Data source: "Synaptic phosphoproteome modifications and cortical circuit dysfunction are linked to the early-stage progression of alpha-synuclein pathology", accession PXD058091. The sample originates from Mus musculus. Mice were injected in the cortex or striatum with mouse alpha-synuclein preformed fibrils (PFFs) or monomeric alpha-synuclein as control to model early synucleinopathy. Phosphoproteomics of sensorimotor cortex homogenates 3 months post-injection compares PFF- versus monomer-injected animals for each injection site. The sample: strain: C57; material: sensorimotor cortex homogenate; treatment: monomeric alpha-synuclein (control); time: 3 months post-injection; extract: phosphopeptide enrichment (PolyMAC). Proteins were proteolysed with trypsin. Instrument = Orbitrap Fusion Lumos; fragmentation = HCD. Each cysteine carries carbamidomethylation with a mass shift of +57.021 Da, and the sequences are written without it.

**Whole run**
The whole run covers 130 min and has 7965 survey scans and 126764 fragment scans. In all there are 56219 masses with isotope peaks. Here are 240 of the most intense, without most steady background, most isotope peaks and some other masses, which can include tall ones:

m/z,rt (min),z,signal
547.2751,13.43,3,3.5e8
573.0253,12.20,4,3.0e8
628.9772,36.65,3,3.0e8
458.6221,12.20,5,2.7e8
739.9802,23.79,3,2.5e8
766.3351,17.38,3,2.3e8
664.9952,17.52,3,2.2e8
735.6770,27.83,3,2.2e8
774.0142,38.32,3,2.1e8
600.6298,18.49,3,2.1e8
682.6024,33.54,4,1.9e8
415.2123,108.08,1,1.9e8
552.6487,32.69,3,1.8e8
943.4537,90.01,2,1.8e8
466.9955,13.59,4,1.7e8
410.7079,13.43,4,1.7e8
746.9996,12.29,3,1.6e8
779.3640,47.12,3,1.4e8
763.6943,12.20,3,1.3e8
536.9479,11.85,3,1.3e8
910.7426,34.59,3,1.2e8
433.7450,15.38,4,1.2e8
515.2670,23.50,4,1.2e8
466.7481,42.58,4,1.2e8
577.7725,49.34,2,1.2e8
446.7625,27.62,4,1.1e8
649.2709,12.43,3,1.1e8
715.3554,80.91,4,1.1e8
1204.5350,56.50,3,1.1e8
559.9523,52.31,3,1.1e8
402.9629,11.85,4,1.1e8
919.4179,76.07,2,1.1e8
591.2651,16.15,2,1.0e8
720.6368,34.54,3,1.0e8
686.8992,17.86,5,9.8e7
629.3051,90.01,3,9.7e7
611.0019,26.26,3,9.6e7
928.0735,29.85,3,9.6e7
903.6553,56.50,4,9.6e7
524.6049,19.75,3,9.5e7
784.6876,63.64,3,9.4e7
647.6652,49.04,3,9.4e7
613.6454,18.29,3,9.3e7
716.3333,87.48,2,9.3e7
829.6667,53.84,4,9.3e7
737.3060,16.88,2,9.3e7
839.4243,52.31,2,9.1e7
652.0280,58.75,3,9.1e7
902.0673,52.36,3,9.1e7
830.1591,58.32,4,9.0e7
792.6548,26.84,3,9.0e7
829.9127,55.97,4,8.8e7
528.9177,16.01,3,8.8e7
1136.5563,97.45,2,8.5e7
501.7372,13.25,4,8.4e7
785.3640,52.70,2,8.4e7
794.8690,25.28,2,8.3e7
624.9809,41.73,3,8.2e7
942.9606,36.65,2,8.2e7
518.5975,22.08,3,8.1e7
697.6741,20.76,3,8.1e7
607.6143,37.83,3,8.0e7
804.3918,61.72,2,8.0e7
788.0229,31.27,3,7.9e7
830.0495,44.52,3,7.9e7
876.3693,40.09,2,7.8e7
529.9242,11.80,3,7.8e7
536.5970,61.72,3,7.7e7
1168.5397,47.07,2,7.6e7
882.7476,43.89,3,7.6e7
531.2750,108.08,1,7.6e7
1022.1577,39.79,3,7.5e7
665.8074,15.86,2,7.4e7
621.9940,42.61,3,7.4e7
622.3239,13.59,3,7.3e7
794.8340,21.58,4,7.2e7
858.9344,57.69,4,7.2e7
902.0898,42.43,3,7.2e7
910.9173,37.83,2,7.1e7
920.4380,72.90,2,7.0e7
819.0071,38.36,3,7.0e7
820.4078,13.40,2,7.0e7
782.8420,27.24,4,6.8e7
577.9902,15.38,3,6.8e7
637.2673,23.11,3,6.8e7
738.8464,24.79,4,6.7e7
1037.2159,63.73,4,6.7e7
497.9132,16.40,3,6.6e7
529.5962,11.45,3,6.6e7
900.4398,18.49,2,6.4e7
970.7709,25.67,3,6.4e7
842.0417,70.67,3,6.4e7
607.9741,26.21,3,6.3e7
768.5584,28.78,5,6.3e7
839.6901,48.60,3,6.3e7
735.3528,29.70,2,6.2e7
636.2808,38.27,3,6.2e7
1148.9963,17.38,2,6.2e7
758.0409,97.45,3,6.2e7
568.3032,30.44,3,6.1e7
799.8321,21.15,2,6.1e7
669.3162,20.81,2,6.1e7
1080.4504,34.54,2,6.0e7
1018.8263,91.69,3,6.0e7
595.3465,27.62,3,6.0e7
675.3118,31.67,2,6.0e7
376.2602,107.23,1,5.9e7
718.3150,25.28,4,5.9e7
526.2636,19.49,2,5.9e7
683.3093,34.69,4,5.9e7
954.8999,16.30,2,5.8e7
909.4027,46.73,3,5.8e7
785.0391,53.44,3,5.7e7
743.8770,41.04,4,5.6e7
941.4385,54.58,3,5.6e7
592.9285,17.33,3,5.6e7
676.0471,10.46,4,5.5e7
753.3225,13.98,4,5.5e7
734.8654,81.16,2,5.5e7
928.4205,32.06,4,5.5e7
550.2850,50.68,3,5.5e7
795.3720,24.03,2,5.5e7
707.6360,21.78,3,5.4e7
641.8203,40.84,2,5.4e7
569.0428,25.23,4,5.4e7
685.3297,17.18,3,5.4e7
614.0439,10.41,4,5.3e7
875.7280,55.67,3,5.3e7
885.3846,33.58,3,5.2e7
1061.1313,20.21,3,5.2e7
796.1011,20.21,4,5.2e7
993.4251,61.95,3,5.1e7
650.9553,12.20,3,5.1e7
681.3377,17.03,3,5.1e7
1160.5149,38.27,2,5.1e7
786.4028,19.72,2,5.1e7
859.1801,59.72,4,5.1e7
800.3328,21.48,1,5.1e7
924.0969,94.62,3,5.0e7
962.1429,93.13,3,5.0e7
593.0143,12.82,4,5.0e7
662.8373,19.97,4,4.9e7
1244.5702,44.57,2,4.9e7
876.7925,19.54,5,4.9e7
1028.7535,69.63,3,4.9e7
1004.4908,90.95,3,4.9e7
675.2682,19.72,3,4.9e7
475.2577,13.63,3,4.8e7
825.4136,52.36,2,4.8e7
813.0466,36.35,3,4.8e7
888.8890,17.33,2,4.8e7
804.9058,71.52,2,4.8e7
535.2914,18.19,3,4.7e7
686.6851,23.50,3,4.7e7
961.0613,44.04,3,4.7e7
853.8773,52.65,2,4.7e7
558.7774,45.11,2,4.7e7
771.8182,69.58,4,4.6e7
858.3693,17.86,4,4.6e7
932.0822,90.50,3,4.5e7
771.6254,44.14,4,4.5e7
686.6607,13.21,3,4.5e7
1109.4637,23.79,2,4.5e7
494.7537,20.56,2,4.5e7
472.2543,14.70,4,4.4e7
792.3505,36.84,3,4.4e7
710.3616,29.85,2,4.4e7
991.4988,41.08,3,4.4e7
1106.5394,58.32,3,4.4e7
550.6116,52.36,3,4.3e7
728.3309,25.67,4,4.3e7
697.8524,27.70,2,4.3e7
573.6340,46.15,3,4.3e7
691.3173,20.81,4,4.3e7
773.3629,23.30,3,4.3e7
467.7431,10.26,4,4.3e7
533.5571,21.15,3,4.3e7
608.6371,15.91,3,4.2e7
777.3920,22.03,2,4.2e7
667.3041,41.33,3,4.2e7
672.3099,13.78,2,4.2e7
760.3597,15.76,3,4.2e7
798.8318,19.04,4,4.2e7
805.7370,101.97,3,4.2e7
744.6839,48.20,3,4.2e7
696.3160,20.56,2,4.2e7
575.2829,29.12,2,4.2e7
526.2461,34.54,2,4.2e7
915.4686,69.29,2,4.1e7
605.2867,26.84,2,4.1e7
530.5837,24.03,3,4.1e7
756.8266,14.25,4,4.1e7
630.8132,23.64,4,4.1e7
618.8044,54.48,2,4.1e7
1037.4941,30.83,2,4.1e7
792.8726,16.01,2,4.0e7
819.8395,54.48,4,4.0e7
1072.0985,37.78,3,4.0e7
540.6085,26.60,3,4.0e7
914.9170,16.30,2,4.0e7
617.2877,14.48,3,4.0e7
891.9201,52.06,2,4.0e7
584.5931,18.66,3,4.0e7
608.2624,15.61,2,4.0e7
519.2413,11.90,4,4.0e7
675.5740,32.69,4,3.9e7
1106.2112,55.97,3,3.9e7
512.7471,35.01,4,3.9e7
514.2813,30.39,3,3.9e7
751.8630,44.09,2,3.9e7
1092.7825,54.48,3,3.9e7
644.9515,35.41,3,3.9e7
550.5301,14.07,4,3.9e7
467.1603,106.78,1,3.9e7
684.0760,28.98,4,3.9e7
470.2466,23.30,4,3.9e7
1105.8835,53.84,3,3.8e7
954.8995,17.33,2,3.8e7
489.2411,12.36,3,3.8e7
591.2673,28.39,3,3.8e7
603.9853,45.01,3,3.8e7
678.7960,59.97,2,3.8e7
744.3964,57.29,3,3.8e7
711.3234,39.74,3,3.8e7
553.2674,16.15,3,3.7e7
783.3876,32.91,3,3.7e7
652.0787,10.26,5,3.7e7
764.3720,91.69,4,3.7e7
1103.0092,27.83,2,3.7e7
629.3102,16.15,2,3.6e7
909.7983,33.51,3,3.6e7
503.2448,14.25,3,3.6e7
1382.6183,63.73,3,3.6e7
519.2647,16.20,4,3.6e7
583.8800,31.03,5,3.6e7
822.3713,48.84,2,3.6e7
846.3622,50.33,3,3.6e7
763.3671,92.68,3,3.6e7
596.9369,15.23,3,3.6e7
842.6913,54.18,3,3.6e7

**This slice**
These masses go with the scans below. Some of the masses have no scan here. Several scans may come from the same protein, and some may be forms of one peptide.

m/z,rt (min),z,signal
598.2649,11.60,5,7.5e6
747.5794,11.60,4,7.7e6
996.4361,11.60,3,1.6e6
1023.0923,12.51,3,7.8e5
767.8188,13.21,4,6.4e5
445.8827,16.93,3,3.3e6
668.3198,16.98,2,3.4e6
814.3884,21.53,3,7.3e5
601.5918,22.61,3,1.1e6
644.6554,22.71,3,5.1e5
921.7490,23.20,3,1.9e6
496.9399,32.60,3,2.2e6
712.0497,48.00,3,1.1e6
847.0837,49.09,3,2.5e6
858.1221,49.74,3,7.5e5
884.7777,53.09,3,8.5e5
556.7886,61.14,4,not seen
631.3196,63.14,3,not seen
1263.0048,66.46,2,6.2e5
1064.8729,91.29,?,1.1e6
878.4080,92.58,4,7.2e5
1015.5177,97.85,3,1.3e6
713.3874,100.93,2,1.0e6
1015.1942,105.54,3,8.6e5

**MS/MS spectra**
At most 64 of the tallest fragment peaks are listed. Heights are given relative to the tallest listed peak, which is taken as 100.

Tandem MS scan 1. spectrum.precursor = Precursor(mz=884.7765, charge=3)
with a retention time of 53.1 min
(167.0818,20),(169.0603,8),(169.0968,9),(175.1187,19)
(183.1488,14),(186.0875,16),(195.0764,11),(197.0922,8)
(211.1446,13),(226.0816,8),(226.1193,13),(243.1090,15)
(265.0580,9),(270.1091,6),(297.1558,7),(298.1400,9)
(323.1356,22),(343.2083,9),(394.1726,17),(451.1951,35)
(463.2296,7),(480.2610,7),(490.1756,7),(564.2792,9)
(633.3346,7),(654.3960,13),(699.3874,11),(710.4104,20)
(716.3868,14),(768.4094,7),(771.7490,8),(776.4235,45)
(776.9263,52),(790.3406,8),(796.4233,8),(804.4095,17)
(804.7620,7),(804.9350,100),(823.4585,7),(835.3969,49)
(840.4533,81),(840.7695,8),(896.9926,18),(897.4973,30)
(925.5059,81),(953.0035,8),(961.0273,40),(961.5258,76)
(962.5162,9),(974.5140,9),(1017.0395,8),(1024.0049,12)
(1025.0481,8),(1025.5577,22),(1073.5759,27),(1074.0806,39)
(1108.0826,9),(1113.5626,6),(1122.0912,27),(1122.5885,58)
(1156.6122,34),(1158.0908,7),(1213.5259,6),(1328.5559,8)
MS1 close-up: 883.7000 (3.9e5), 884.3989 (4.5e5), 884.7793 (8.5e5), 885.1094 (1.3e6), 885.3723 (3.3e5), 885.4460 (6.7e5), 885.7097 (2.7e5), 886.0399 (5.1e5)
Best hit: NQPS(ph)PQAGLAGPGPAGYGAARPTIPAR
Confidence in the match: firm
From: Synaptojanin-1 (Synj1, Q8CHC4)
Fragment matches: 169.0968 int. PA, 175.1187 y(1), 183.1488 int. IP-28, 211.1446 int. IP, 226.0816 b(2)-17, 226.1193 int. QP, 243.1090 b(2), 265.0580 int. PS(ph), 297.1558 int. PQA, 323.1356 b(3)-17, 343.2083 y(3), 654.3960 y(6), 699.3874 y(14)^2, 776.4235 y(16)^2, 776.9263 y(16)^2 M+1, 796.4233 y(17)-17^2, 804.9350 y(17)^2, 840.4533 y(18)^2, 896.9926 y(19)^2, 897.4973 y(19)^2 M+1, 925.5059 y(20)^2, 961.0273 y(21)^2, 961.5258 y(21)^2 M+1, 1025.0481 y(22)^2, 1073.5759 y(23)^2, 1074.0806 y(23)^2 M+1, 1108.0826 y(24)-98^2, 1156.6122 y(25)-98^2

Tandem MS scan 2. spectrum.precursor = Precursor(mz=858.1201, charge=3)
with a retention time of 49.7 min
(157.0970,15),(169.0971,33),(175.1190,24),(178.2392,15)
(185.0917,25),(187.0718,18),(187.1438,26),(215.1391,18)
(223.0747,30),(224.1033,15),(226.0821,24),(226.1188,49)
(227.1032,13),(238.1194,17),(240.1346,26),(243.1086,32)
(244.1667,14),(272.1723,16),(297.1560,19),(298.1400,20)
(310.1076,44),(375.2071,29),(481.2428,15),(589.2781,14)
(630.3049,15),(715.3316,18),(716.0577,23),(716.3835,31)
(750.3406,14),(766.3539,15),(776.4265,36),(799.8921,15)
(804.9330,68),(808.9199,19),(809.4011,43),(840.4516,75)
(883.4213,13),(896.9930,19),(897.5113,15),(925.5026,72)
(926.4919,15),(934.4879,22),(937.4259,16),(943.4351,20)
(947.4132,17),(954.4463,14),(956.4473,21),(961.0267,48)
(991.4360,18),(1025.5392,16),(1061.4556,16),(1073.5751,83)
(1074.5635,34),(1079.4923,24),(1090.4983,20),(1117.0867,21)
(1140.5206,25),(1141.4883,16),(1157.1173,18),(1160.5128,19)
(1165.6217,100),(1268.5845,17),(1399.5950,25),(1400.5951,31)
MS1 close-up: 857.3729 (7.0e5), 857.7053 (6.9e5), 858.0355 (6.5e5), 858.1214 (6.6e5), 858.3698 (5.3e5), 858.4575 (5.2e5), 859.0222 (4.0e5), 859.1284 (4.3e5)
Relative to scan 1, the neutral mass is about 79.97 Da lighter. Shared peaks include that scan's y(1), y(16)^2, y(17)^2, y(18)^2, y(19)^2, y(20)^2, y(21)^2 and y(23)^2.
Best hit: NQPSPQAGLAGPGPAGYGAARPTIPAR
Confidence in the match: good
From: Synaptojanin-1 (Synj1, Q8CHC4)
Fragment matches: 175.1190 y(1), 226.0821 b(2)-17, 226.1188 int. AGP, 243.1086 b(2), 297.1560 int. PQA, 481.2428 int. PSPQA, 776.4265 y(16)^2, 804.9330 y(17)^2, 840.4516 y(18)^2, 896.9930 y(19)^2, 925.5026 y(20)^2, 961.0267 y(21)^2, 1073.5751 y(23)^2, 1117.0867 y(24)^2, 1157.1173 y(25)-17^2, 1165.6217 y(25)^2

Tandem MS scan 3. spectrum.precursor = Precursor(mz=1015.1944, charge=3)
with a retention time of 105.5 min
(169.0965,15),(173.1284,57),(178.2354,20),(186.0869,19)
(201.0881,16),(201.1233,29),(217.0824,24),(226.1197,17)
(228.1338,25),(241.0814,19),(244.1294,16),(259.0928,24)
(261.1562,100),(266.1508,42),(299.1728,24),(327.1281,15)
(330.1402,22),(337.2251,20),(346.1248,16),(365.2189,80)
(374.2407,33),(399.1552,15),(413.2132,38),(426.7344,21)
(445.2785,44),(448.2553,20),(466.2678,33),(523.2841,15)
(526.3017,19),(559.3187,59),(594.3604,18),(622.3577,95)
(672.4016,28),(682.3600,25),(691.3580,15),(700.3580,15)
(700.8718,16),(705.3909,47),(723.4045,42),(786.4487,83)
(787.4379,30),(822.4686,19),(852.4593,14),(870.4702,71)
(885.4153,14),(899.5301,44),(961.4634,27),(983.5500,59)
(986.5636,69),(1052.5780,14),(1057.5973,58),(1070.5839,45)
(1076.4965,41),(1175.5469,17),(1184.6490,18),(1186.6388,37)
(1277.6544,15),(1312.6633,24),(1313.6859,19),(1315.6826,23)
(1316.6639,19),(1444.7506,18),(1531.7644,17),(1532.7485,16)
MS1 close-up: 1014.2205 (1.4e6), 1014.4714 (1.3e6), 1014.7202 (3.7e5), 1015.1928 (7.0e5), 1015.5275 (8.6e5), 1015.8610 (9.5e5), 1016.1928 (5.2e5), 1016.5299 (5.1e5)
Best hit: TVPPAVTGVTFLSGGQSEEEASINLNAINK
Confidence in the match: firm
From: Fructose-bisphosphate aldolase A (Aldoa, P05064)
Fragment matches: 169.0965 int. PA, 173.1284 a(2), 186.0869 int. GQ, 201.0881 int. EA, 201.1233 b(2), 217.0824 int. SE, 228.1338 int. IN, 241.0814 int. EE-18, 244.1294 y(2)-17, 259.0928 int. EE, 261.1562 y(2), 266.1508 int. PPA, 299.1728 int. LNA, 330.1402 int. SGGQ, 346.1248 int. SEE, 365.2189 int. VPPA, 374.2407 y(3), 413.2132 int. NLNA, 445.2785 y(4), 448.2553 b(5)-18, 466.2678 b(5), 523.2841 int. PPAVTG, 559.3187 y(5), 672.4016 y(6), 705.3909 b(8)-18, 723.4045 b(8), 786.4487 y(7), 822.4686 b(9), 899.5301 y(8), 986.5636 y(9), 1052.5780 b(11)-18, 1057.5973 y(10), 1070.5839 b(11), 1186.6388 y(11), 1315.6826 y(12), 1316.6639 y(26)-17^2, 1444.7506 y(13), 1531.7644 y(14)

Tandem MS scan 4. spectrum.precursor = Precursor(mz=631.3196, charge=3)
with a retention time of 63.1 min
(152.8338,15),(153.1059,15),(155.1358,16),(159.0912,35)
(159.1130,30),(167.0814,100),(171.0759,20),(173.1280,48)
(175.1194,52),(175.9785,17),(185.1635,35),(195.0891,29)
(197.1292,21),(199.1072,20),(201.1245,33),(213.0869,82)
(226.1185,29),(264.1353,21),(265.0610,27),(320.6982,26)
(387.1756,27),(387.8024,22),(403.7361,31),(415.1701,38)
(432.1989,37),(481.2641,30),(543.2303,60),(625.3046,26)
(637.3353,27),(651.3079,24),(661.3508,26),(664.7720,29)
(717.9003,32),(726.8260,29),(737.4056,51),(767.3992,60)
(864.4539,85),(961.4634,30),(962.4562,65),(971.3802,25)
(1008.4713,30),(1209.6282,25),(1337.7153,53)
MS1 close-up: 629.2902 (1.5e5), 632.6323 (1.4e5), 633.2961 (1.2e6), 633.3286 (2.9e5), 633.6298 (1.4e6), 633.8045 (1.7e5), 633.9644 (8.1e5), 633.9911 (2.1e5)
Best hit: no confident match

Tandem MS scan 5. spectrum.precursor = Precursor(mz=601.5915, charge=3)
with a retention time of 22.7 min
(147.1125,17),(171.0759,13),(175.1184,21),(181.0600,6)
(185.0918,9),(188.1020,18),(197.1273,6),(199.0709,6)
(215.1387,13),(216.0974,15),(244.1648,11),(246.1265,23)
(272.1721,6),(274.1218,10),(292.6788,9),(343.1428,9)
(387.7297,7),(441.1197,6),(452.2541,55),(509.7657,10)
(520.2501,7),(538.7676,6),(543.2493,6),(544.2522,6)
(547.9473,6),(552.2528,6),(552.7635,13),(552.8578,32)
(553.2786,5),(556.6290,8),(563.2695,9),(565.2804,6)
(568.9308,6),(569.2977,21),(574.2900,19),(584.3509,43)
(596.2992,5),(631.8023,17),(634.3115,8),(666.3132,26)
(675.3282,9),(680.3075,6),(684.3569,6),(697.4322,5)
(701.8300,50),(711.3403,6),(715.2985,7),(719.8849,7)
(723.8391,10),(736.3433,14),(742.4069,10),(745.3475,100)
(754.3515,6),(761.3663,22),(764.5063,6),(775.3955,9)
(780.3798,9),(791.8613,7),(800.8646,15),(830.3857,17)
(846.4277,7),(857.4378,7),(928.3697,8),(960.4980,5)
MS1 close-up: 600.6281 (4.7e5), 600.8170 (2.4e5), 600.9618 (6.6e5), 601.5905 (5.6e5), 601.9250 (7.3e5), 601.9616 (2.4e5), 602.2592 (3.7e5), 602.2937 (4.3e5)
Best hit: NTSAS(ph)DEDERLSVGSR
Confidence in the match: firm
From: Isoform 2 of Leucine-rich repeat flightless-interacting protein 1 (Lrrfip1, Q3UZ39-2) (or a close relative)
Fragment matches: 175.1184 y(1), 188.1020 a(2), 199.0709 b(2)-17, 216.0974 b(2), 387.7297 y(7)^2, 452.2541 y(8)^2, 509.7657 y(9)^2, 565.2804 y(10)-18^2, 568.9308 precursor-98^3, 574.2900 y(10)^2, 631.8023 y(11)^2, 666.3132 y(12)-98^2, 701.8300 y(13)-98^2, 715.2985 y(12)^2, 745.3475 y(14)-98^2

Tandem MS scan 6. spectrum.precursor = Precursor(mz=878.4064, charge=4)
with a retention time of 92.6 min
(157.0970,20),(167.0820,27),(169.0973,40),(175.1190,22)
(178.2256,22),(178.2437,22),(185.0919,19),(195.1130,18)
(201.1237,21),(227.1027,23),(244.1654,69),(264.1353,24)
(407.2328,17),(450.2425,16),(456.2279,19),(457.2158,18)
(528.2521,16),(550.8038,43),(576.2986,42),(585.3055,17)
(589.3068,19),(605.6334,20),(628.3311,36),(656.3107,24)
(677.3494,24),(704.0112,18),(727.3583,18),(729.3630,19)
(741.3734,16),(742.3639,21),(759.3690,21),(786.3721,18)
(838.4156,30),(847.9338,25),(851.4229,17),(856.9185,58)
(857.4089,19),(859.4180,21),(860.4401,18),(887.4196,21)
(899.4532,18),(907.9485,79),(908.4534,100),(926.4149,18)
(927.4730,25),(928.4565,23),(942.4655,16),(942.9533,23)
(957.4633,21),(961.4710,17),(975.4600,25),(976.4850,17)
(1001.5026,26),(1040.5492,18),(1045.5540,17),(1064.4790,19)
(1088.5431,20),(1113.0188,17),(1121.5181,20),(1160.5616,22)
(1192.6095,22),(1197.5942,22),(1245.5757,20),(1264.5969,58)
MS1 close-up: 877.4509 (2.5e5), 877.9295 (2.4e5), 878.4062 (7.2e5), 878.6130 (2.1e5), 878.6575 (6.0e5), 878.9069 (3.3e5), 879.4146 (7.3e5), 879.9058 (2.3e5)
Best hit: QM(ox)LAPTSPALM(ox)NGGQS(ph)PPAFQDALHTAMQYPK
Confidence in the match: tentative
Other possibilities: QM(ox)LAPTS(ph)PALM(ox)NGGQSPPAFQDALHTAMQYPK, speculative; QM(ox)LAPT(ph)SPALM(ox)NGGQSPPAFQDALHTAMQYPK, speculative
From: Dedicator of cytokinesis protein 9 (Dock9, Q8BIK4)
Fragment matches (first sequence): 244.1654 y(2), 407.2328 y(3), 605.6334 y(16)^3, 727.3583 b(7)-18, 838.4156 y(7), 859.4180 y(15)^2, 907.9485 y(16)^2, 908.4534 y(16)^2 M+1, 942.4655 y(17)-98^2, 957.4633 y(8)-18, 975.4600 y(8), 1088.5431 y(9)

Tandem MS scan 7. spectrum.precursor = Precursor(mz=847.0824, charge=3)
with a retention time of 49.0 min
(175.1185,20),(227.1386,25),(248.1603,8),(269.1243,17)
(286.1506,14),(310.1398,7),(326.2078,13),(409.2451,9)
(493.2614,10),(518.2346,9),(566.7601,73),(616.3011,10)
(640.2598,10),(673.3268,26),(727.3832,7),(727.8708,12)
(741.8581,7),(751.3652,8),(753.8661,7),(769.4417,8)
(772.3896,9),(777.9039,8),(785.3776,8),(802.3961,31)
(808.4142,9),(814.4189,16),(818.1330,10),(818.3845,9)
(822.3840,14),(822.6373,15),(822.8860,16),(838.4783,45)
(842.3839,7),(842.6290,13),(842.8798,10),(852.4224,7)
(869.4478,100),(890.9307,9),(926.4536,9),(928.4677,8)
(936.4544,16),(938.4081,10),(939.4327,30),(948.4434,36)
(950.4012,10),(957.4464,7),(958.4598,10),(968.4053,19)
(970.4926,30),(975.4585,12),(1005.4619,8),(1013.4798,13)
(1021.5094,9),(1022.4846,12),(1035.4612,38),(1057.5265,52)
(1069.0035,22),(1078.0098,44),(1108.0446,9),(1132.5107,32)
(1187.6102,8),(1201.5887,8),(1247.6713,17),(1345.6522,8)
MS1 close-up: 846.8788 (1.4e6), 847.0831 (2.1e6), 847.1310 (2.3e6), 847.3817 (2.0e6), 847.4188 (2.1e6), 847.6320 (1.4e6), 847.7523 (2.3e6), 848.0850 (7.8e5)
Best hit: (ac)-ALVTVSRS(ph)PPASGHSTPVGPTQDR
Confidence in the match: tentative
Other possibilities: (ac)-ALVT(ph)VSRSPPASGHSTPVGPTQDR, speculative; (ac)-ALVTVS(ph)RSPPASGHSTPVGPTQDR, speculative
From: Protein phosphatase Slingshot homolog 3 (Ssh3, Q8K330)
Fragment matches (first sequence): 175.1185 y(1), 227.1386 b(2), 326.2078 b(3), 409.2451 b(4)-18, 616.3011 y(5), 673.3268 y(6), 741.8581 b(14)^2, 753.8661 y(15)^2, 772.3896 y(7), 785.3776 b(15)^2, 802.3961 y(16)^2, 814.4189 precursor-98^3, 838.4783 b(8)-98, 852.4224 y(8)-17, 869.4478 y(8), 936.4544 b(8), 958.4598 y(19)-98^2, 970.4926 y(9), 1057.5265 y(10), 1201.5887 b(11), 1247.6713 b(13)-98, 1345.6522 b(13)

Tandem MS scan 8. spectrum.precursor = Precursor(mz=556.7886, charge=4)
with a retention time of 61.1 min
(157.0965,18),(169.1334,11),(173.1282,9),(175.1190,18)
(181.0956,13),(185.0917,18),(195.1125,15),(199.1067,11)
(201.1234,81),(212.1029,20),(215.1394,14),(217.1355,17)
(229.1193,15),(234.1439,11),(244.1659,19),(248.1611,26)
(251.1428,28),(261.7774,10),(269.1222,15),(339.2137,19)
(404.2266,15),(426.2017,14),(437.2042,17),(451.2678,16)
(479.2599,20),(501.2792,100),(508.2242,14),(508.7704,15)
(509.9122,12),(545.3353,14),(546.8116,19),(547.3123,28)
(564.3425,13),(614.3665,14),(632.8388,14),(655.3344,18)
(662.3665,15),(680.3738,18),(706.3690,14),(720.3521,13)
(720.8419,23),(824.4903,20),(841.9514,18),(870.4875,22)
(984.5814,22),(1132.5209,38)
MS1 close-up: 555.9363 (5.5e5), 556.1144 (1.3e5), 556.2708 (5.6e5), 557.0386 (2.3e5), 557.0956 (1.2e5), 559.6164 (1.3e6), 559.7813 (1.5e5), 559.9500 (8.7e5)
Best hit: RLS(ph)PPGGSGSGVPGGGPLLPTAGR
Confidence in the match: fair
Other possibilities: RLSPPGGSGS(ph)GVPGGGPLLPTAGR, speculative; RLSPPGGS(ph)GSGVPGGGPLLPTAGR, speculative
From: Neuroligin-2 (Nlgn2, Q69ZK9)
Fragment matches (first sequence): 175.1190 y(1), 212.1029 int. PGG, 251.1428 y(5)^2, 269.1222 int. PGGG, 339.2137 b(3)-98, 404.2266 y(4), 479.2599 int. PGGGPL, 501.2792 y(5), 508.2242 b(11)-18^2, 546.8116 y(12)^2, 614.3665 y(6), 824.4903 y(8), 1132.5209 b(12)

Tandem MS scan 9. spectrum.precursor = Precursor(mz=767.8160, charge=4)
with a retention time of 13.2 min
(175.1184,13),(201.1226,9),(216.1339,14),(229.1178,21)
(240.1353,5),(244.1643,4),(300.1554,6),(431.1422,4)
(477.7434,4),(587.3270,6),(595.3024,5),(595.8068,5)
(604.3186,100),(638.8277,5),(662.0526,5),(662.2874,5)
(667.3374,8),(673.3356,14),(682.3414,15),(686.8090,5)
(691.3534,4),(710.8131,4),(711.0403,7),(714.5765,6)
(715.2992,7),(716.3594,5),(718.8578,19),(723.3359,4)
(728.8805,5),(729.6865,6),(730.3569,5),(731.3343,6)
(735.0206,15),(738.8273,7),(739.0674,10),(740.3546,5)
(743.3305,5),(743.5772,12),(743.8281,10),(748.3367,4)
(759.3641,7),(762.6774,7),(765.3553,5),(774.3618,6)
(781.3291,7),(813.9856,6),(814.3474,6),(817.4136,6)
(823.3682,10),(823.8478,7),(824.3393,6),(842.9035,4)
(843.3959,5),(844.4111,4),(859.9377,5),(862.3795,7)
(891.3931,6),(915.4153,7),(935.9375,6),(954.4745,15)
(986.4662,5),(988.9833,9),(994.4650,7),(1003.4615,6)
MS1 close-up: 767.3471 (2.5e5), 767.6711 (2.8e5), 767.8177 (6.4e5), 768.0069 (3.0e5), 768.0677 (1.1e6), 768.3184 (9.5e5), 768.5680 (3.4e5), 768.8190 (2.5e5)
Best hit: IDASKNEEDEGHS(ph)NSS(ph)PRHTEAAAAQR via the M+1 peak
Confidence in the match: tentative
Other possibilities: IDAS(ph)KNEEDEGHSNSS(ph)PRHTEAAAAQR via the M+1 peak, speculative
From: Heterogeneous nuclear ribonucleoprotein D0 (Hnrnpd, Q60668)
Fragment matches (first sequence): 175.1184 y(1), 201.1226 a(2), 216.1339 int. SK, 229.1178 b(2), 300.1554 b(3), 431.1422 int. EDEG, 477.7434 y(9)^2, 587.3270 y(6), 595.8068 y(11)-17^2, 604.3186 y(11)^2, 638.8277 y(12)-98^2, 682.3414 y(13)-98^2, 716.3594 y(7), 731.3343 y(13)^2, 740.3546 b(7)-18, 817.4136 y(8), 891.3931 y(16)-98^2, 954.4745 y(9)

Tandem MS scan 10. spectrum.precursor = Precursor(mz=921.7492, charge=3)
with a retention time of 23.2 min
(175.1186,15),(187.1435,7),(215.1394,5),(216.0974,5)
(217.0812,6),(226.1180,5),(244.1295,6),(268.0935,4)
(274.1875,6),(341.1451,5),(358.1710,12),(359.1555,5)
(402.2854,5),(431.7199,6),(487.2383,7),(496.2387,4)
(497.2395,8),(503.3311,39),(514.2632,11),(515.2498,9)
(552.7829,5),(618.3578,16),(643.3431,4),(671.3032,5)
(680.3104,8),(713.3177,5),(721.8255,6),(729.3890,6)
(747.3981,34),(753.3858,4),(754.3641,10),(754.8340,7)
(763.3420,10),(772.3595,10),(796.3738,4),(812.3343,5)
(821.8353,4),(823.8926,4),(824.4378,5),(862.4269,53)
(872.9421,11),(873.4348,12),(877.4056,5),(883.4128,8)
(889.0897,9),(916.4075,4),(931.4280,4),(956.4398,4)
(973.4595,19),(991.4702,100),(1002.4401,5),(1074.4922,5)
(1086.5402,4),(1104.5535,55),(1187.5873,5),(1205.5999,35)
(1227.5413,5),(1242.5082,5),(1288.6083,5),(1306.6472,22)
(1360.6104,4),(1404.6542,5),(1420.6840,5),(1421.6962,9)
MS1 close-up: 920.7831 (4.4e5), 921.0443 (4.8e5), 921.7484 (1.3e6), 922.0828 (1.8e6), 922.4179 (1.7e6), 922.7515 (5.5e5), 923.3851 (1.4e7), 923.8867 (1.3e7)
Best hit: DKEDTQVDSEARPM(ox)KDETFGEYR via the M+1 peak
Confidence in the match: fair
From: Neural cell adhesion molecule L1 (L1cam, P11627), if the peptide is right
Fragment matches: 175.1186 y(1), 226.1180 b(2)-18, 244.1295 b(2), 359.1555 b(6)^2, 671.3032 y(5), 754.3641 y(6)-18, 772.3595 y(6), 916.4075 y(15)^2, 931.4280 b(16)^2

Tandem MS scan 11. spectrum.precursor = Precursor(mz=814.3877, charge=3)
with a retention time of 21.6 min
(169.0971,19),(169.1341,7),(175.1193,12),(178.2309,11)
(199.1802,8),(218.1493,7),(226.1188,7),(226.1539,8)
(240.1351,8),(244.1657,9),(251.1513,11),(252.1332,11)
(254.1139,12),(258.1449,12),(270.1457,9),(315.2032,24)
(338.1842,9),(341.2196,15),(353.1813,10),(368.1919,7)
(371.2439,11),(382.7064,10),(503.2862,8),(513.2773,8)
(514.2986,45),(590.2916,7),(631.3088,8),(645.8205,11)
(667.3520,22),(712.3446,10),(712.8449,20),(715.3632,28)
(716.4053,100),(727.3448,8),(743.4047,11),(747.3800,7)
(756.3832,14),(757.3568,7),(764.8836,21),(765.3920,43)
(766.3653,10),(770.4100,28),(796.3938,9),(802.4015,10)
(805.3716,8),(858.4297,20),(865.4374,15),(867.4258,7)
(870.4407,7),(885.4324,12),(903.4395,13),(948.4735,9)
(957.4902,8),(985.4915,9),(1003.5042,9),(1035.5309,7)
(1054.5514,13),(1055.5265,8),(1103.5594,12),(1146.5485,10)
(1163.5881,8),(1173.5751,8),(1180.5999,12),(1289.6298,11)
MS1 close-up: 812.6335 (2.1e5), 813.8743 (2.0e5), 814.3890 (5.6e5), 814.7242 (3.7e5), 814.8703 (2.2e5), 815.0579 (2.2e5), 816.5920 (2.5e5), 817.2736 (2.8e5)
Best hit: APSRTPGPPSSQGS(ph)PVDTQPAAQK
Confidence in the match: firm
From: Synaptojanin-1 (Synj1, Q8CHC4)
Fragment matches: 169.0971 b(2), 240.1351 int. PAA, 252.1332 int. PGP, 258.1449 y(2)-17, 353.1813 int. TPGP, 368.1919 int. QPAA, 382.7064 b(8)^2, 513.2773 b(5), 514.2986 y(5), 667.3520 b(7), 743.4047 y(7), 747.3800 b(8)-17, 858.4297 y(8), 867.4258 y(18)-98^2, 1035.5309 b(11), 1054.5514 y(10), 1146.5485 b(12)-17, 1163.5881 b(12), 1180.5999 y(12)-98, 1289.6298 b(14)-98

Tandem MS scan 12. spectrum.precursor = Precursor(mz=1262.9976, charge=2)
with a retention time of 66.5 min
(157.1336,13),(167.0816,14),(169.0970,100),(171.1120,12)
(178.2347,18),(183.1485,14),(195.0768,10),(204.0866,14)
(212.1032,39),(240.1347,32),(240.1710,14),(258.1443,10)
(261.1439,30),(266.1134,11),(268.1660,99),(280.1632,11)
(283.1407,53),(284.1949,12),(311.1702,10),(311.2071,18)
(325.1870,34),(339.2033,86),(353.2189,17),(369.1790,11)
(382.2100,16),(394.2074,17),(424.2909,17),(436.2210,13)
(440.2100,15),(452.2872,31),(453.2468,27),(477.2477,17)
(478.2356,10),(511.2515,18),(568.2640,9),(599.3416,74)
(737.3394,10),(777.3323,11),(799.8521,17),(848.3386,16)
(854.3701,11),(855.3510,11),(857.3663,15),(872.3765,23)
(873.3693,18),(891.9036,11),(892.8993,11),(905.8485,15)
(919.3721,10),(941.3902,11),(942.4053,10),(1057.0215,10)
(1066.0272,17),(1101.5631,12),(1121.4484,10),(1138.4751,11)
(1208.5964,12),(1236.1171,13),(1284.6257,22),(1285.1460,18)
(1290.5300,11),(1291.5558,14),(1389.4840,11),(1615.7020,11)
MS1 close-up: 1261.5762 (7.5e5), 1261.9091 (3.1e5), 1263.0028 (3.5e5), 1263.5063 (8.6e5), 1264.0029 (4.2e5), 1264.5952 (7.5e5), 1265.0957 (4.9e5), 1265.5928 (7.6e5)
Best hit: EKEAAGGNDS(ph)SGAT(ph)S(ph)PINPAVALE
Confidence in the match: speculative
Other possibilities: EKEAAGGNDS(ph)S(ph)GATS(ph)PINPAVALE, speculative; EKEAAGGNDSS(ph)GAT(ph)S(ph)PINPAVALE, speculative
From: Neural cell adhesion molecule L1 (L1cam, P11627), if the peptide is right
Fragment matches (first sequence): 240.1347 b(2)-18, 258.1443 b(2), 261.1439 y(2), 369.1790 b(3)-18, 440.2100 b(4)-18, 511.2515 b(5)-18, 568.2640 b(6)-18, 599.3416 y(6), 854.3701 b(9)-18, 855.3510 b(9)-17, 872.3765 b(9), 941.3902 b(10)-98

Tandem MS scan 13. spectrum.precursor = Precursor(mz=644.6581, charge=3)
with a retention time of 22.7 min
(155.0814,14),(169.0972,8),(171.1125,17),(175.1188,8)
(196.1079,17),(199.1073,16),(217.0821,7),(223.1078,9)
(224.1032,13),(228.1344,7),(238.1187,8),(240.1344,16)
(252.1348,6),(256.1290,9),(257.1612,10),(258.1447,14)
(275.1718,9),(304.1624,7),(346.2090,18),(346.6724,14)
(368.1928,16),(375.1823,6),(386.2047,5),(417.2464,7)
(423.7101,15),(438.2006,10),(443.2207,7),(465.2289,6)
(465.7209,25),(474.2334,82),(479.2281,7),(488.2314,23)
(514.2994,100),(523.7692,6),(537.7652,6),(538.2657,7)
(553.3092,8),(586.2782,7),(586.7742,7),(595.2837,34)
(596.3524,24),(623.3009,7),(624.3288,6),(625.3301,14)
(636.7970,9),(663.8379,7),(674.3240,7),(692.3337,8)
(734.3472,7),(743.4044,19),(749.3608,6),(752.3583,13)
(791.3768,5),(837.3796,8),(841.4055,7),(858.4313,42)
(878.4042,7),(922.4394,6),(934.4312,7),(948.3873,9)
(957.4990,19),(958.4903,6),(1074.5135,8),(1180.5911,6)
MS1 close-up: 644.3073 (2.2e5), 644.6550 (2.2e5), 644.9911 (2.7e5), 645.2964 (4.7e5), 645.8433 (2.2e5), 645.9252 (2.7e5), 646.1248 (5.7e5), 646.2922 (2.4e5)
Against scan 11, this peptide measures about 509.19 Da lighter. The peaks in common include scan 11's y(5), y(7) and y(8).
Best hit: TPGPPSSQGS(-h2o)PVDTQPAAQK
Confidence in the match: tentative
Other possibilities: TPGPPS(-h2o)SQGSPVDTQPAAQK, speculative; TPGPPSS(-h2o)QGSPVDTQPAAQK, speculative
From: Synaptojanin-1 (Synj1, Q8CHC4)
Fragment matches (first sequence): 155.0814 int. PG, 169.0972 int. PA, 171.1125 a(2), 199.1073 b(2), 217.0821 int. DT, 224.1032 int. GS(-h2o)P, 228.1344 a(3), 238.1187 b(3)-18, 240.1344 int. PAA, 252.1348 int. PGP, 256.1290 b(3), 257.1612 y(2)-18, 258.1447 y(2)-17, 275.1718 y(2), 346.2090 y(3), 368.1928 int. QPAA, 417.2464 y(4), 514.2994 y(5), 625.3301 y(6)-17, 734.3472 b(8)-18, 743.4044 y(7), 752.3583 b(8), 791.3768 b(9)-18, 841.4055 y(8)-17, 858.4313 y(8), 878.4042 b(10), 957.4990 y(9), 1074.5135 b(12), 1180.5911 y(12)

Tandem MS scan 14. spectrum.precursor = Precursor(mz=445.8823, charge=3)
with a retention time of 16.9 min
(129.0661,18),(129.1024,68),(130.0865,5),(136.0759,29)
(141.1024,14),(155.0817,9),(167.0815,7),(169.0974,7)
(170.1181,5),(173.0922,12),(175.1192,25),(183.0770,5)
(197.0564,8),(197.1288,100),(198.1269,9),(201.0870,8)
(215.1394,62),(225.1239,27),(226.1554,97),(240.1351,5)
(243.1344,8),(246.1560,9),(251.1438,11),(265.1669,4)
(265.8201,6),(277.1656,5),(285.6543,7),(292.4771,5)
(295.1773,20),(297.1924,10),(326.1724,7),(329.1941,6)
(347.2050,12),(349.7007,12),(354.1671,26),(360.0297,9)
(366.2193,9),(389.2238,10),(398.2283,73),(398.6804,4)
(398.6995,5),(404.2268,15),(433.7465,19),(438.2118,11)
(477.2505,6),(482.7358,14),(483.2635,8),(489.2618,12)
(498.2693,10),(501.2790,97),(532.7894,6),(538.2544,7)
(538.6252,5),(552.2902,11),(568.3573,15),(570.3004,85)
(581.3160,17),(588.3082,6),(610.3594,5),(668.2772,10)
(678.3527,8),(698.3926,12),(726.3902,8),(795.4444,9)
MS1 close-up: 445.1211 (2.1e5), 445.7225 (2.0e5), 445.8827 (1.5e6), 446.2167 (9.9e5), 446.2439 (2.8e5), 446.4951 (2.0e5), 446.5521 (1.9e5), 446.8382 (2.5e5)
Best hit: EIEAPKS(ph)PGTAR
Confidence in the match: firm
From: Synaptojanin-1 (Synj1, Q8CHC4)
Fragment matches: 141.1024 int. AP-28, 155.0817 int. PG, 169.0974 int. AP, 173.0922 int. TA, 175.1192 y(1), 183.0770 int. EA-18, 201.0870 int. EA, 215.1394 a(2), 225.1239 b(2)-18, 226.1554 int. PK, 243.1344 b(2), 246.1560 y(2), 251.1438 y(5)^2, 285.6543 y(6)-98^2, 297.1924 int. APK, 326.1724 b(6)-17^2, 329.1941 y(3)-18, 347.2050 y(3), 349.7007 y(7)-98^2, 354.1671 b(3)-18, 398.2283 y(8)-98^2, 404.2268 y(4), 433.7465 y(9)-98^2, 438.2118 y(8)-18^2, 482.7358 y(9)^2, 483.2635 y(5)-18, 498.2693 y(10)-98^2, 501.2790 y(5), 538.2544 y(10)-18^2, 570.3004 y(6)-98, 668.2772 y(6), 698.3926 y(7)-98, 795.4444 y(8)-98

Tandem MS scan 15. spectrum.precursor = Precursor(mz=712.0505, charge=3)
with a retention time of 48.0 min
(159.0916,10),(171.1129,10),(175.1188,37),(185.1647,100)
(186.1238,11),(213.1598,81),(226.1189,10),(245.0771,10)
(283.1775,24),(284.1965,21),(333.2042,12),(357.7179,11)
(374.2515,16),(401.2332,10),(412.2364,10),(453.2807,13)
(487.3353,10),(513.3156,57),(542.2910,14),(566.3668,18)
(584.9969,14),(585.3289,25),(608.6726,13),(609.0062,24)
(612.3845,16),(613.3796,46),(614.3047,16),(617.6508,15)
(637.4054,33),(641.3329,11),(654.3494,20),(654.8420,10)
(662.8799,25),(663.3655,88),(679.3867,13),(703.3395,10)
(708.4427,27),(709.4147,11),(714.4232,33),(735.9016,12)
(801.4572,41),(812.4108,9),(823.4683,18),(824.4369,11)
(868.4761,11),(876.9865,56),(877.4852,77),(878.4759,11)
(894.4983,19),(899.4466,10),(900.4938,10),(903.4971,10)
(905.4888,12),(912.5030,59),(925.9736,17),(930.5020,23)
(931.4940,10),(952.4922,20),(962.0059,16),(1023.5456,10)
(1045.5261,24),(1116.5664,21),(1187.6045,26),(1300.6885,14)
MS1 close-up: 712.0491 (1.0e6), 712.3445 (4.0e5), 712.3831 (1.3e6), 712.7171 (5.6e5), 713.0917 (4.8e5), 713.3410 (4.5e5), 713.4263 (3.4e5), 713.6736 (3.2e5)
Best hit: IVAPGKGILAADESTGS(ph)IAKR
Confidence in the match: firm
From: Fructose-bisphosphate aldolase A (Aldoa, P05064)
Fragment matches: 171.1129 int. VA, 175.1188 y(1), 185.1647 a(2), 186.1238 int. GK, 213.1598 b(2), 226.1189 int. APG, 245.0771 int. DE, 283.1775 int. PGK, 284.1965 b(3), 357.7179 y(7)-98^2, 374.2515 y(3), 401.2332 y(8)-98^2, 453.2807 int. PGKGI, 487.3353 y(4), 566.3668 b(6), 613.3796 y(6)-98, 617.6508 y(18)^3, 641.3329 y(19)^3, 679.3867 precursor-98^3, 714.4232 y(7)-98, 735.9016 y(15)-98^2, 801.4572 y(8)-98, 812.4108 y(7), 876.9865 y(18)-98^2, 877.4852 y(18)-98^2 M+1, 912.5030 y(19)-98^2, 925.9736 y(18)^2, 930.5020 y(9)-98, 952.4922 y(19)-18^2, 1045.5261 y(10)-98, 1116.5664 y(11)-98, 1187.6045 y(12)-98, 1300.6885 y(13)-98

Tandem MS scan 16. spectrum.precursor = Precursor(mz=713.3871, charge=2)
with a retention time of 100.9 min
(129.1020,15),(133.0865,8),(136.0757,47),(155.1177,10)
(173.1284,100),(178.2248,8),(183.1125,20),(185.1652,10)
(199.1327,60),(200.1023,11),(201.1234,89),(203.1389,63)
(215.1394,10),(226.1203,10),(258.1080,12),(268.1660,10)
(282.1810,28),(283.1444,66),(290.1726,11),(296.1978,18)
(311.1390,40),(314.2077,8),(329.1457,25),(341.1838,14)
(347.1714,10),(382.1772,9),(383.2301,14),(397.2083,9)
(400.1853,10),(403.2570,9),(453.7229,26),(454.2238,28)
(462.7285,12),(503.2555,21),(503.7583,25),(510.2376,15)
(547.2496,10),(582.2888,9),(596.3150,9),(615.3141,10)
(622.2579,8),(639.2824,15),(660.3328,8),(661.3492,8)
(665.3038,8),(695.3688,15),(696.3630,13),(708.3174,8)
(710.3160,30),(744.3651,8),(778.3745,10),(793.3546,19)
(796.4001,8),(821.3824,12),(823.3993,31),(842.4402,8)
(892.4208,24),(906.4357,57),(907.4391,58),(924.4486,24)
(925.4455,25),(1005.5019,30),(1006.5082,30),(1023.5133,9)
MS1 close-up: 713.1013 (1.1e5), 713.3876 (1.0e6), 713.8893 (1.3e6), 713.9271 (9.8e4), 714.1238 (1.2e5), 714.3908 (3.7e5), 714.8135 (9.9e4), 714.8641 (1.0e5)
Best hit: YFAQEALTVLSLA
Confidence in the match: firm
From: Serine/threonine-protein phosphatase 2A 65 kDa regulatory subunit A alpha isoform (Ppp2r1a, Q76MZ3)
Fragment matches: 136.0757 immonium Y, 203.1389 y(2), 283.1444 a(2), 290.1726 y(3), 296.1978 int. LTV-18, 311.1390 b(2), 314.2077 int. LTV, 329.1457 int. AQE, 347.1714 int. FAQ, 382.1772 b(3), 400.1853 int. AQEA, 403.2570 y(4), 510.2376 b(4), 622.2579 b(5)-17, 639.2824 b(5), 710.3160 b(6), 823.3993 b(7), 906.4357 b(8)-18, 907.4391 b(8)-18 M+1, 924.4486 b(8), 925.4455 b(8) M+1, 1005.5019 b(9)-18, 1006.5082 b(9)-18 M+1, 1023.5133 b(9)

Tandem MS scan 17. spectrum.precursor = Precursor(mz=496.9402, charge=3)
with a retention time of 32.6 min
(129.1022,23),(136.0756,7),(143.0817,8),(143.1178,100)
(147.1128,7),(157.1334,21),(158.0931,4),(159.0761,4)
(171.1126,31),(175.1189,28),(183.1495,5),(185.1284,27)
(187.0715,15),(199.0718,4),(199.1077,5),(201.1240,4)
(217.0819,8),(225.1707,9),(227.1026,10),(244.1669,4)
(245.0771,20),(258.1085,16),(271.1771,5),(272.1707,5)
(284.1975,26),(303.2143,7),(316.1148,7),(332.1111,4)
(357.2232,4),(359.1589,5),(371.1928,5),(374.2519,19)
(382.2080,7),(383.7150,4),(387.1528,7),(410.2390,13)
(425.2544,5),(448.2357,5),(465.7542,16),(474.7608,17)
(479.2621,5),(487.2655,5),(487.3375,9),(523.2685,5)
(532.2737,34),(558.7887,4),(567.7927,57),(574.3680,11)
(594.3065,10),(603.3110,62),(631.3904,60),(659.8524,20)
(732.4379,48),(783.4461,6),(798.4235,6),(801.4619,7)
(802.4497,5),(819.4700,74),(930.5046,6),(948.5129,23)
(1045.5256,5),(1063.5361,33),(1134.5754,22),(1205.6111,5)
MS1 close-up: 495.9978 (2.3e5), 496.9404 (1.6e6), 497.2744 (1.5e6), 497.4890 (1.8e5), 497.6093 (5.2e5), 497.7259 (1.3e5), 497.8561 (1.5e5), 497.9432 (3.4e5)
Relative to scan 15, the neutral mass is about 645.33 Da lighter. Recurring here: scan 15's y(1), y(3) and y(4). Shifted by that mass, divided by the ion's charge: that scan's y(18)^2 to 603.3110 (y(12)^2 here).
Best hit: GILAADESTGSIAKR
Confidence in the match: firm
From: Fructose-bisphosphate aldolase A (Aldoa, P05064)
Fragment matches: 143.0817 int. AA, 143.1178 a(2), 157.1334 int. LA-28, 158.0931 y(1)-17, 159.0761 int. TG, 171.1126 b(2), 175.1189 y(1), 185.1284 int. LA, 187.0715 int. AD, 199.0718 int. ES-18, 201.1240 int. SI, 217.0819 int. ES, 245.0771 int. DE, 258.1085 int. AAD, 284.1975 b(3), 303.2143 y(2), 316.1148 int. ADE, 332.1111 int. DES, 357.2232 y(3)-17, 371.1928 int. LAAD, 374.2519 y(3), 387.1528 int. AADE, 410.2390 y(8)^2, 465.7542 y(9)-18^2, 474.7608 y(9)^2, 487.3375 y(4), 523.2685 y(10)-18^2, 532.2737 y(10)^2, 558.7887 y(11)-18^2, 567.7927 y(11)^2, 574.3680 y(5), 594.3065 y(12)-18^2, 603.3110 y(12)^2, 631.3904 y(6), 659.8524 y(13)^2, 732.4379 y(7), 801.4619 y(8)-18, 802.4497 y(8)-17, 819.4700 y(8), 930.5046 y(9)-18, 948.5129 y(9), 1045.5256 y(10)-18, 1063.5361 y(10), 1134.5754 y(11), 1205.6111 y(12)

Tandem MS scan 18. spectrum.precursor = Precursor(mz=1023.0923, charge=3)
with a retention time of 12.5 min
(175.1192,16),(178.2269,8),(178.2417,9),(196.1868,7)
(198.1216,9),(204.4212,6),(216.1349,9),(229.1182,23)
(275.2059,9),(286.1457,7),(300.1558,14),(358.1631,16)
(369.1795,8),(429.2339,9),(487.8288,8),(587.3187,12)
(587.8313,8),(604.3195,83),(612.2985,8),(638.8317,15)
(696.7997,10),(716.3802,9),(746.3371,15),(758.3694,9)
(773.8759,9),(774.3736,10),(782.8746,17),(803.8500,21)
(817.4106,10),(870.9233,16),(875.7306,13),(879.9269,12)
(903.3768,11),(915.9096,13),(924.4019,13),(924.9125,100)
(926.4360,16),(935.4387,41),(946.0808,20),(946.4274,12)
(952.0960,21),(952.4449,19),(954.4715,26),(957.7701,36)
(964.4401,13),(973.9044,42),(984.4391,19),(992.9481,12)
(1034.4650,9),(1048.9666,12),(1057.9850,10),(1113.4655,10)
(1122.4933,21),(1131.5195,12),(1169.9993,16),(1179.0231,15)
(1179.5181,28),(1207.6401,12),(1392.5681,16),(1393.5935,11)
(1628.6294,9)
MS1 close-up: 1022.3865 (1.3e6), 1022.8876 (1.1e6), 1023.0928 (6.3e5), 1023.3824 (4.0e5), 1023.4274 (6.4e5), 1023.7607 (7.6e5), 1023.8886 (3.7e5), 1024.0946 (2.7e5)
Best hit: IDASKNEEDEGHSNS(ph)S(ph)PRHTEAAAAQR
Confidence in the match: tentative
Other possibilities: IDASKNEEDEGHS(ph)NSS(ph)PRHTEAAAAQR, speculative; IDAS(ph)KNEEDEGHSNSS(ph)PRHTEAAAAQR, speculative
From: Heterogeneous nuclear ribonucleoprotein D0 (Hnrnpd, Q60668)
Fragment matches (first sequence): 175.1192 y(1), 229.1182 b(2), 286.1457 y(2)-17, 300.1558 b(3), 369.1795 b(4)-18, 587.3187 y(6), 604.3195 y(11)^2, 612.2985 b(6)-17, 638.8317 y(12)-98^2, 716.3802 y(7), 758.3694 b(7), 817.4106 y(8), 954.4715 y(9), 984.4391 b(9)-18, 1113.4655 b(10)-18, 1207.6401 y(11)

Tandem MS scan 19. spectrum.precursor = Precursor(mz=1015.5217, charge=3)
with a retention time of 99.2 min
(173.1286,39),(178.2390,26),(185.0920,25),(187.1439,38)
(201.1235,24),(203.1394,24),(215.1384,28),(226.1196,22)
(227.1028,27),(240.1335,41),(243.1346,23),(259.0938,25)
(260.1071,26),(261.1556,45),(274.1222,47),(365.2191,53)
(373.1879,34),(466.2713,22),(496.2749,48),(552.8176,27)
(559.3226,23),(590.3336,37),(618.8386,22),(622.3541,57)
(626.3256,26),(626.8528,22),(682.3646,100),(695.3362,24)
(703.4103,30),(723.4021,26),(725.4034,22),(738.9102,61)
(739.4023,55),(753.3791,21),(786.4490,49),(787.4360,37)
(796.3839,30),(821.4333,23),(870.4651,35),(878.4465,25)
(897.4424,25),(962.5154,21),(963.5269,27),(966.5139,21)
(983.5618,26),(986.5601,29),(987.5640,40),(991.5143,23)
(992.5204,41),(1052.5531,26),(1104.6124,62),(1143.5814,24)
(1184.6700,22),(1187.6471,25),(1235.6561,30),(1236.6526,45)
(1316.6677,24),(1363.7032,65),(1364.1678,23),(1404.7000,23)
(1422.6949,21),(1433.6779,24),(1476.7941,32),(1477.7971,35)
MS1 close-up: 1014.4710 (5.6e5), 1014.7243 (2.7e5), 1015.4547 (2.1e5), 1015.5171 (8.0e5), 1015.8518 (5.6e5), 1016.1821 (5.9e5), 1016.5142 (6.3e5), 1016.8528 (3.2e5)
Relative to scan 3, the neutral mass is about 0.98 Da heavier. Shared peaks include scan 3's b(2), b(5), b(8), y(2) and y(5). Moved by the same mass: scan 3's y(7) to 787.4360, y(9) to 987.5640, y(11) to 1187.6471, y(12) to 1316.6677.
Best hit: TVPPAVTGVTFLSGGQSEEEASIN(deam)LNAINK
Confidence in the match: fair
From: Fructose-bisphosphate aldolase A (Aldoa, P05064), if the peptide is right
Fragment matches: 173.1286 a(2), 201.1235 b(2), 261.1556 y(2), 466.2713 b(5), 559.3226 y(5), 723.4021 b(8), 787.4360 y(7), 987.5640 y(9), 1187.6471 y(11), 1316.6677 y(12), 1422.6949 y(28)^2

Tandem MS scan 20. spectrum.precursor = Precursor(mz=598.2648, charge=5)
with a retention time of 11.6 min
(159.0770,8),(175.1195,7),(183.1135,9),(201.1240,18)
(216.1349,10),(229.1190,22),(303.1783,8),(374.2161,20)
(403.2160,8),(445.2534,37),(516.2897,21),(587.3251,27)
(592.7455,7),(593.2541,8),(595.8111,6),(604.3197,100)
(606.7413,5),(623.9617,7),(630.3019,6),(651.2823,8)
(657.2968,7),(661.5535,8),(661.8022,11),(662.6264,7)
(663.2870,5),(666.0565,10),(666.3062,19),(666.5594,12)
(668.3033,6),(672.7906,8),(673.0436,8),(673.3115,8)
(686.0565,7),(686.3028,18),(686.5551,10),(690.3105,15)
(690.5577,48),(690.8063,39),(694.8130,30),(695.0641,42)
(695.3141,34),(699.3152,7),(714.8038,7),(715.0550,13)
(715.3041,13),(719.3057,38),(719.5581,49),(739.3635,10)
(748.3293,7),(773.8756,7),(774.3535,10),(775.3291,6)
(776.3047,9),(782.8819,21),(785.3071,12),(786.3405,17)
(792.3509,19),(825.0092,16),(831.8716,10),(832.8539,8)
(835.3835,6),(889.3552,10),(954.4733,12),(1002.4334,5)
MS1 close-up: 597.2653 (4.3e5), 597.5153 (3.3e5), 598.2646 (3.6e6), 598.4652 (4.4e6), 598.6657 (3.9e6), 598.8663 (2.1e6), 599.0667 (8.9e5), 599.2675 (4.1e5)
Best hit: IDASKNEEDEGHSNSS(ph)PRHTEAAAAQR
Confidence in the match: good
Other possibilities: IDASKNEEDEGHSNS(ph)SPRHTEAAAAQR, speculative
From: Heterogeneous nuclear ribonucleoprotein D0 (Hnrnpd, Q60668)
Fragment matches (first sequence): 175.1195 y(1), 201.1240 a(2), 229.1190 b(2), 303.1783 y(2), 374.2161 y(3), 403.2160 y(11)^3, 445.2534 y(4), 516.2897 y(5), 587.3251 y(6), 595.8111 y(11)-17^2, 604.3197 y(11)^2, 662.6264 y(18)^3, 663.2870 b(12)^2, 739.3635 y(14)-98^2, 782.8819 y(15)-98^2, 825.0092 y(22)^3, 831.8716 y(15)^2, 954.4733 y(9), 1002.4334 b(9)

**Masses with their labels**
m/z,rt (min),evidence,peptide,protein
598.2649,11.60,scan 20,IDASKNEEDEGHSNSS(ph)PRHTEAAAAQR (site uncertain),Hnrnpd
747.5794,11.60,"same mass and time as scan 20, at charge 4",IDASKNEEDEGHSNSS(ph)PRHTEAAAAQR (site uncertain),Hnrnpd
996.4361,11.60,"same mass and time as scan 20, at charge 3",IDASKNEEDEGHSNSS(ph)PRHTEAAAAQR (site uncertain),Hnrnpd
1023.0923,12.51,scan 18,IDASKNEEDEGHSNS(ph)S(ph)PRHTEAAAAQR (site uncertain),Hnrnpd
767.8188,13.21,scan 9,IDASKNEEDEGHS(ph)NSS(ph)PRHTEAAAAQR via the M+1 peak (site uncertain),Hnrnpd
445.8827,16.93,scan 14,EIEAPKS(ph)PGTAR,Synj1
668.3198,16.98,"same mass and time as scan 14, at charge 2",EIEAPKS(ph)PGTAR,Synj1
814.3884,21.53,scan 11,APSRTPGPPSSQGS(ph)PVDTQPAAQK,Synj1
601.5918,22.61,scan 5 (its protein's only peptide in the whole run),NTSAS(ph)DEDERLSVGSR,Lrrfip1 (or a close relative) (rests on one peptide)
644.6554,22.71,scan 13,TPGPPSSQGS(-h2o)PVDTQPAAQK (site uncertain),Synj1
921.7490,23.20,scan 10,DKEDTQVDSEARPM(ox)KDETFGEYR via the M+1 peak (uncertain),"L1cam, if the peptide is right"
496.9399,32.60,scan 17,GILAADESTGSIAKR,Aldoa
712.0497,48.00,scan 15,IVAPGKGILAADESTGS(ph)IAKR,Aldoa
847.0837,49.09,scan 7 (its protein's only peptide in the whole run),(ac)-ALVTVSRS(ph)PPASGHSTPVGPTQDR (site uncertain),Ssh3 (rests on one peptide)
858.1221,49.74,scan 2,NQPSPQAGLAGPGPAGYGAARPTIPAR,Synj1
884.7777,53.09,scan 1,NQPS(ph)PQAGLAGPGPAGYGAARPTIPAR,Synj1
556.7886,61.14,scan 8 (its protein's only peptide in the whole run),RLS(ph)PPGGSGSGVPGGGPLLPTAGR (site uncertain),Nlgn2 (rests on one peptide)
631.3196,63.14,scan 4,no label,-
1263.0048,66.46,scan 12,EKEAAGGNDS(ph)SGAT(ph)S(ph)PINPAVALE (only a guess),"L1cam, if the peptide is right"
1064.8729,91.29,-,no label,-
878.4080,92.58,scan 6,QM(ox)LAPTSPALM(ox)NGGQS(ph)PPAFQDALHTAMQYPK (site uncertain),Dock9
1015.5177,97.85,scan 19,TVPPAVTGVTFLSGGQSEEEASIN(deam)LNAINK (uncertain),"Aldoa, if the peptide is right"
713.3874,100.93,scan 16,YFAQEALTVLSLA,Ppp2r1a
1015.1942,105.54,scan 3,TVPPAVTGVTFLSGGQSEEEASINLNAINK,Aldoa

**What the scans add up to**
- Scans 1, 2, 11, 13 and 14: 4 peptides of Synaptojanin-1 (Synj1, Q8CHC4). These scans cover residues 1071-1094, 1154-1165 and 1172-1198 of its 1574 residues.
- Scans 3, 15 and 17: 3 peptides of Fructose-bisphosphate aldolase A (Aldoa, P05064). These scans cover residues 23-43 and 260-289 of its 364 residues. Scan 19 may belong here too.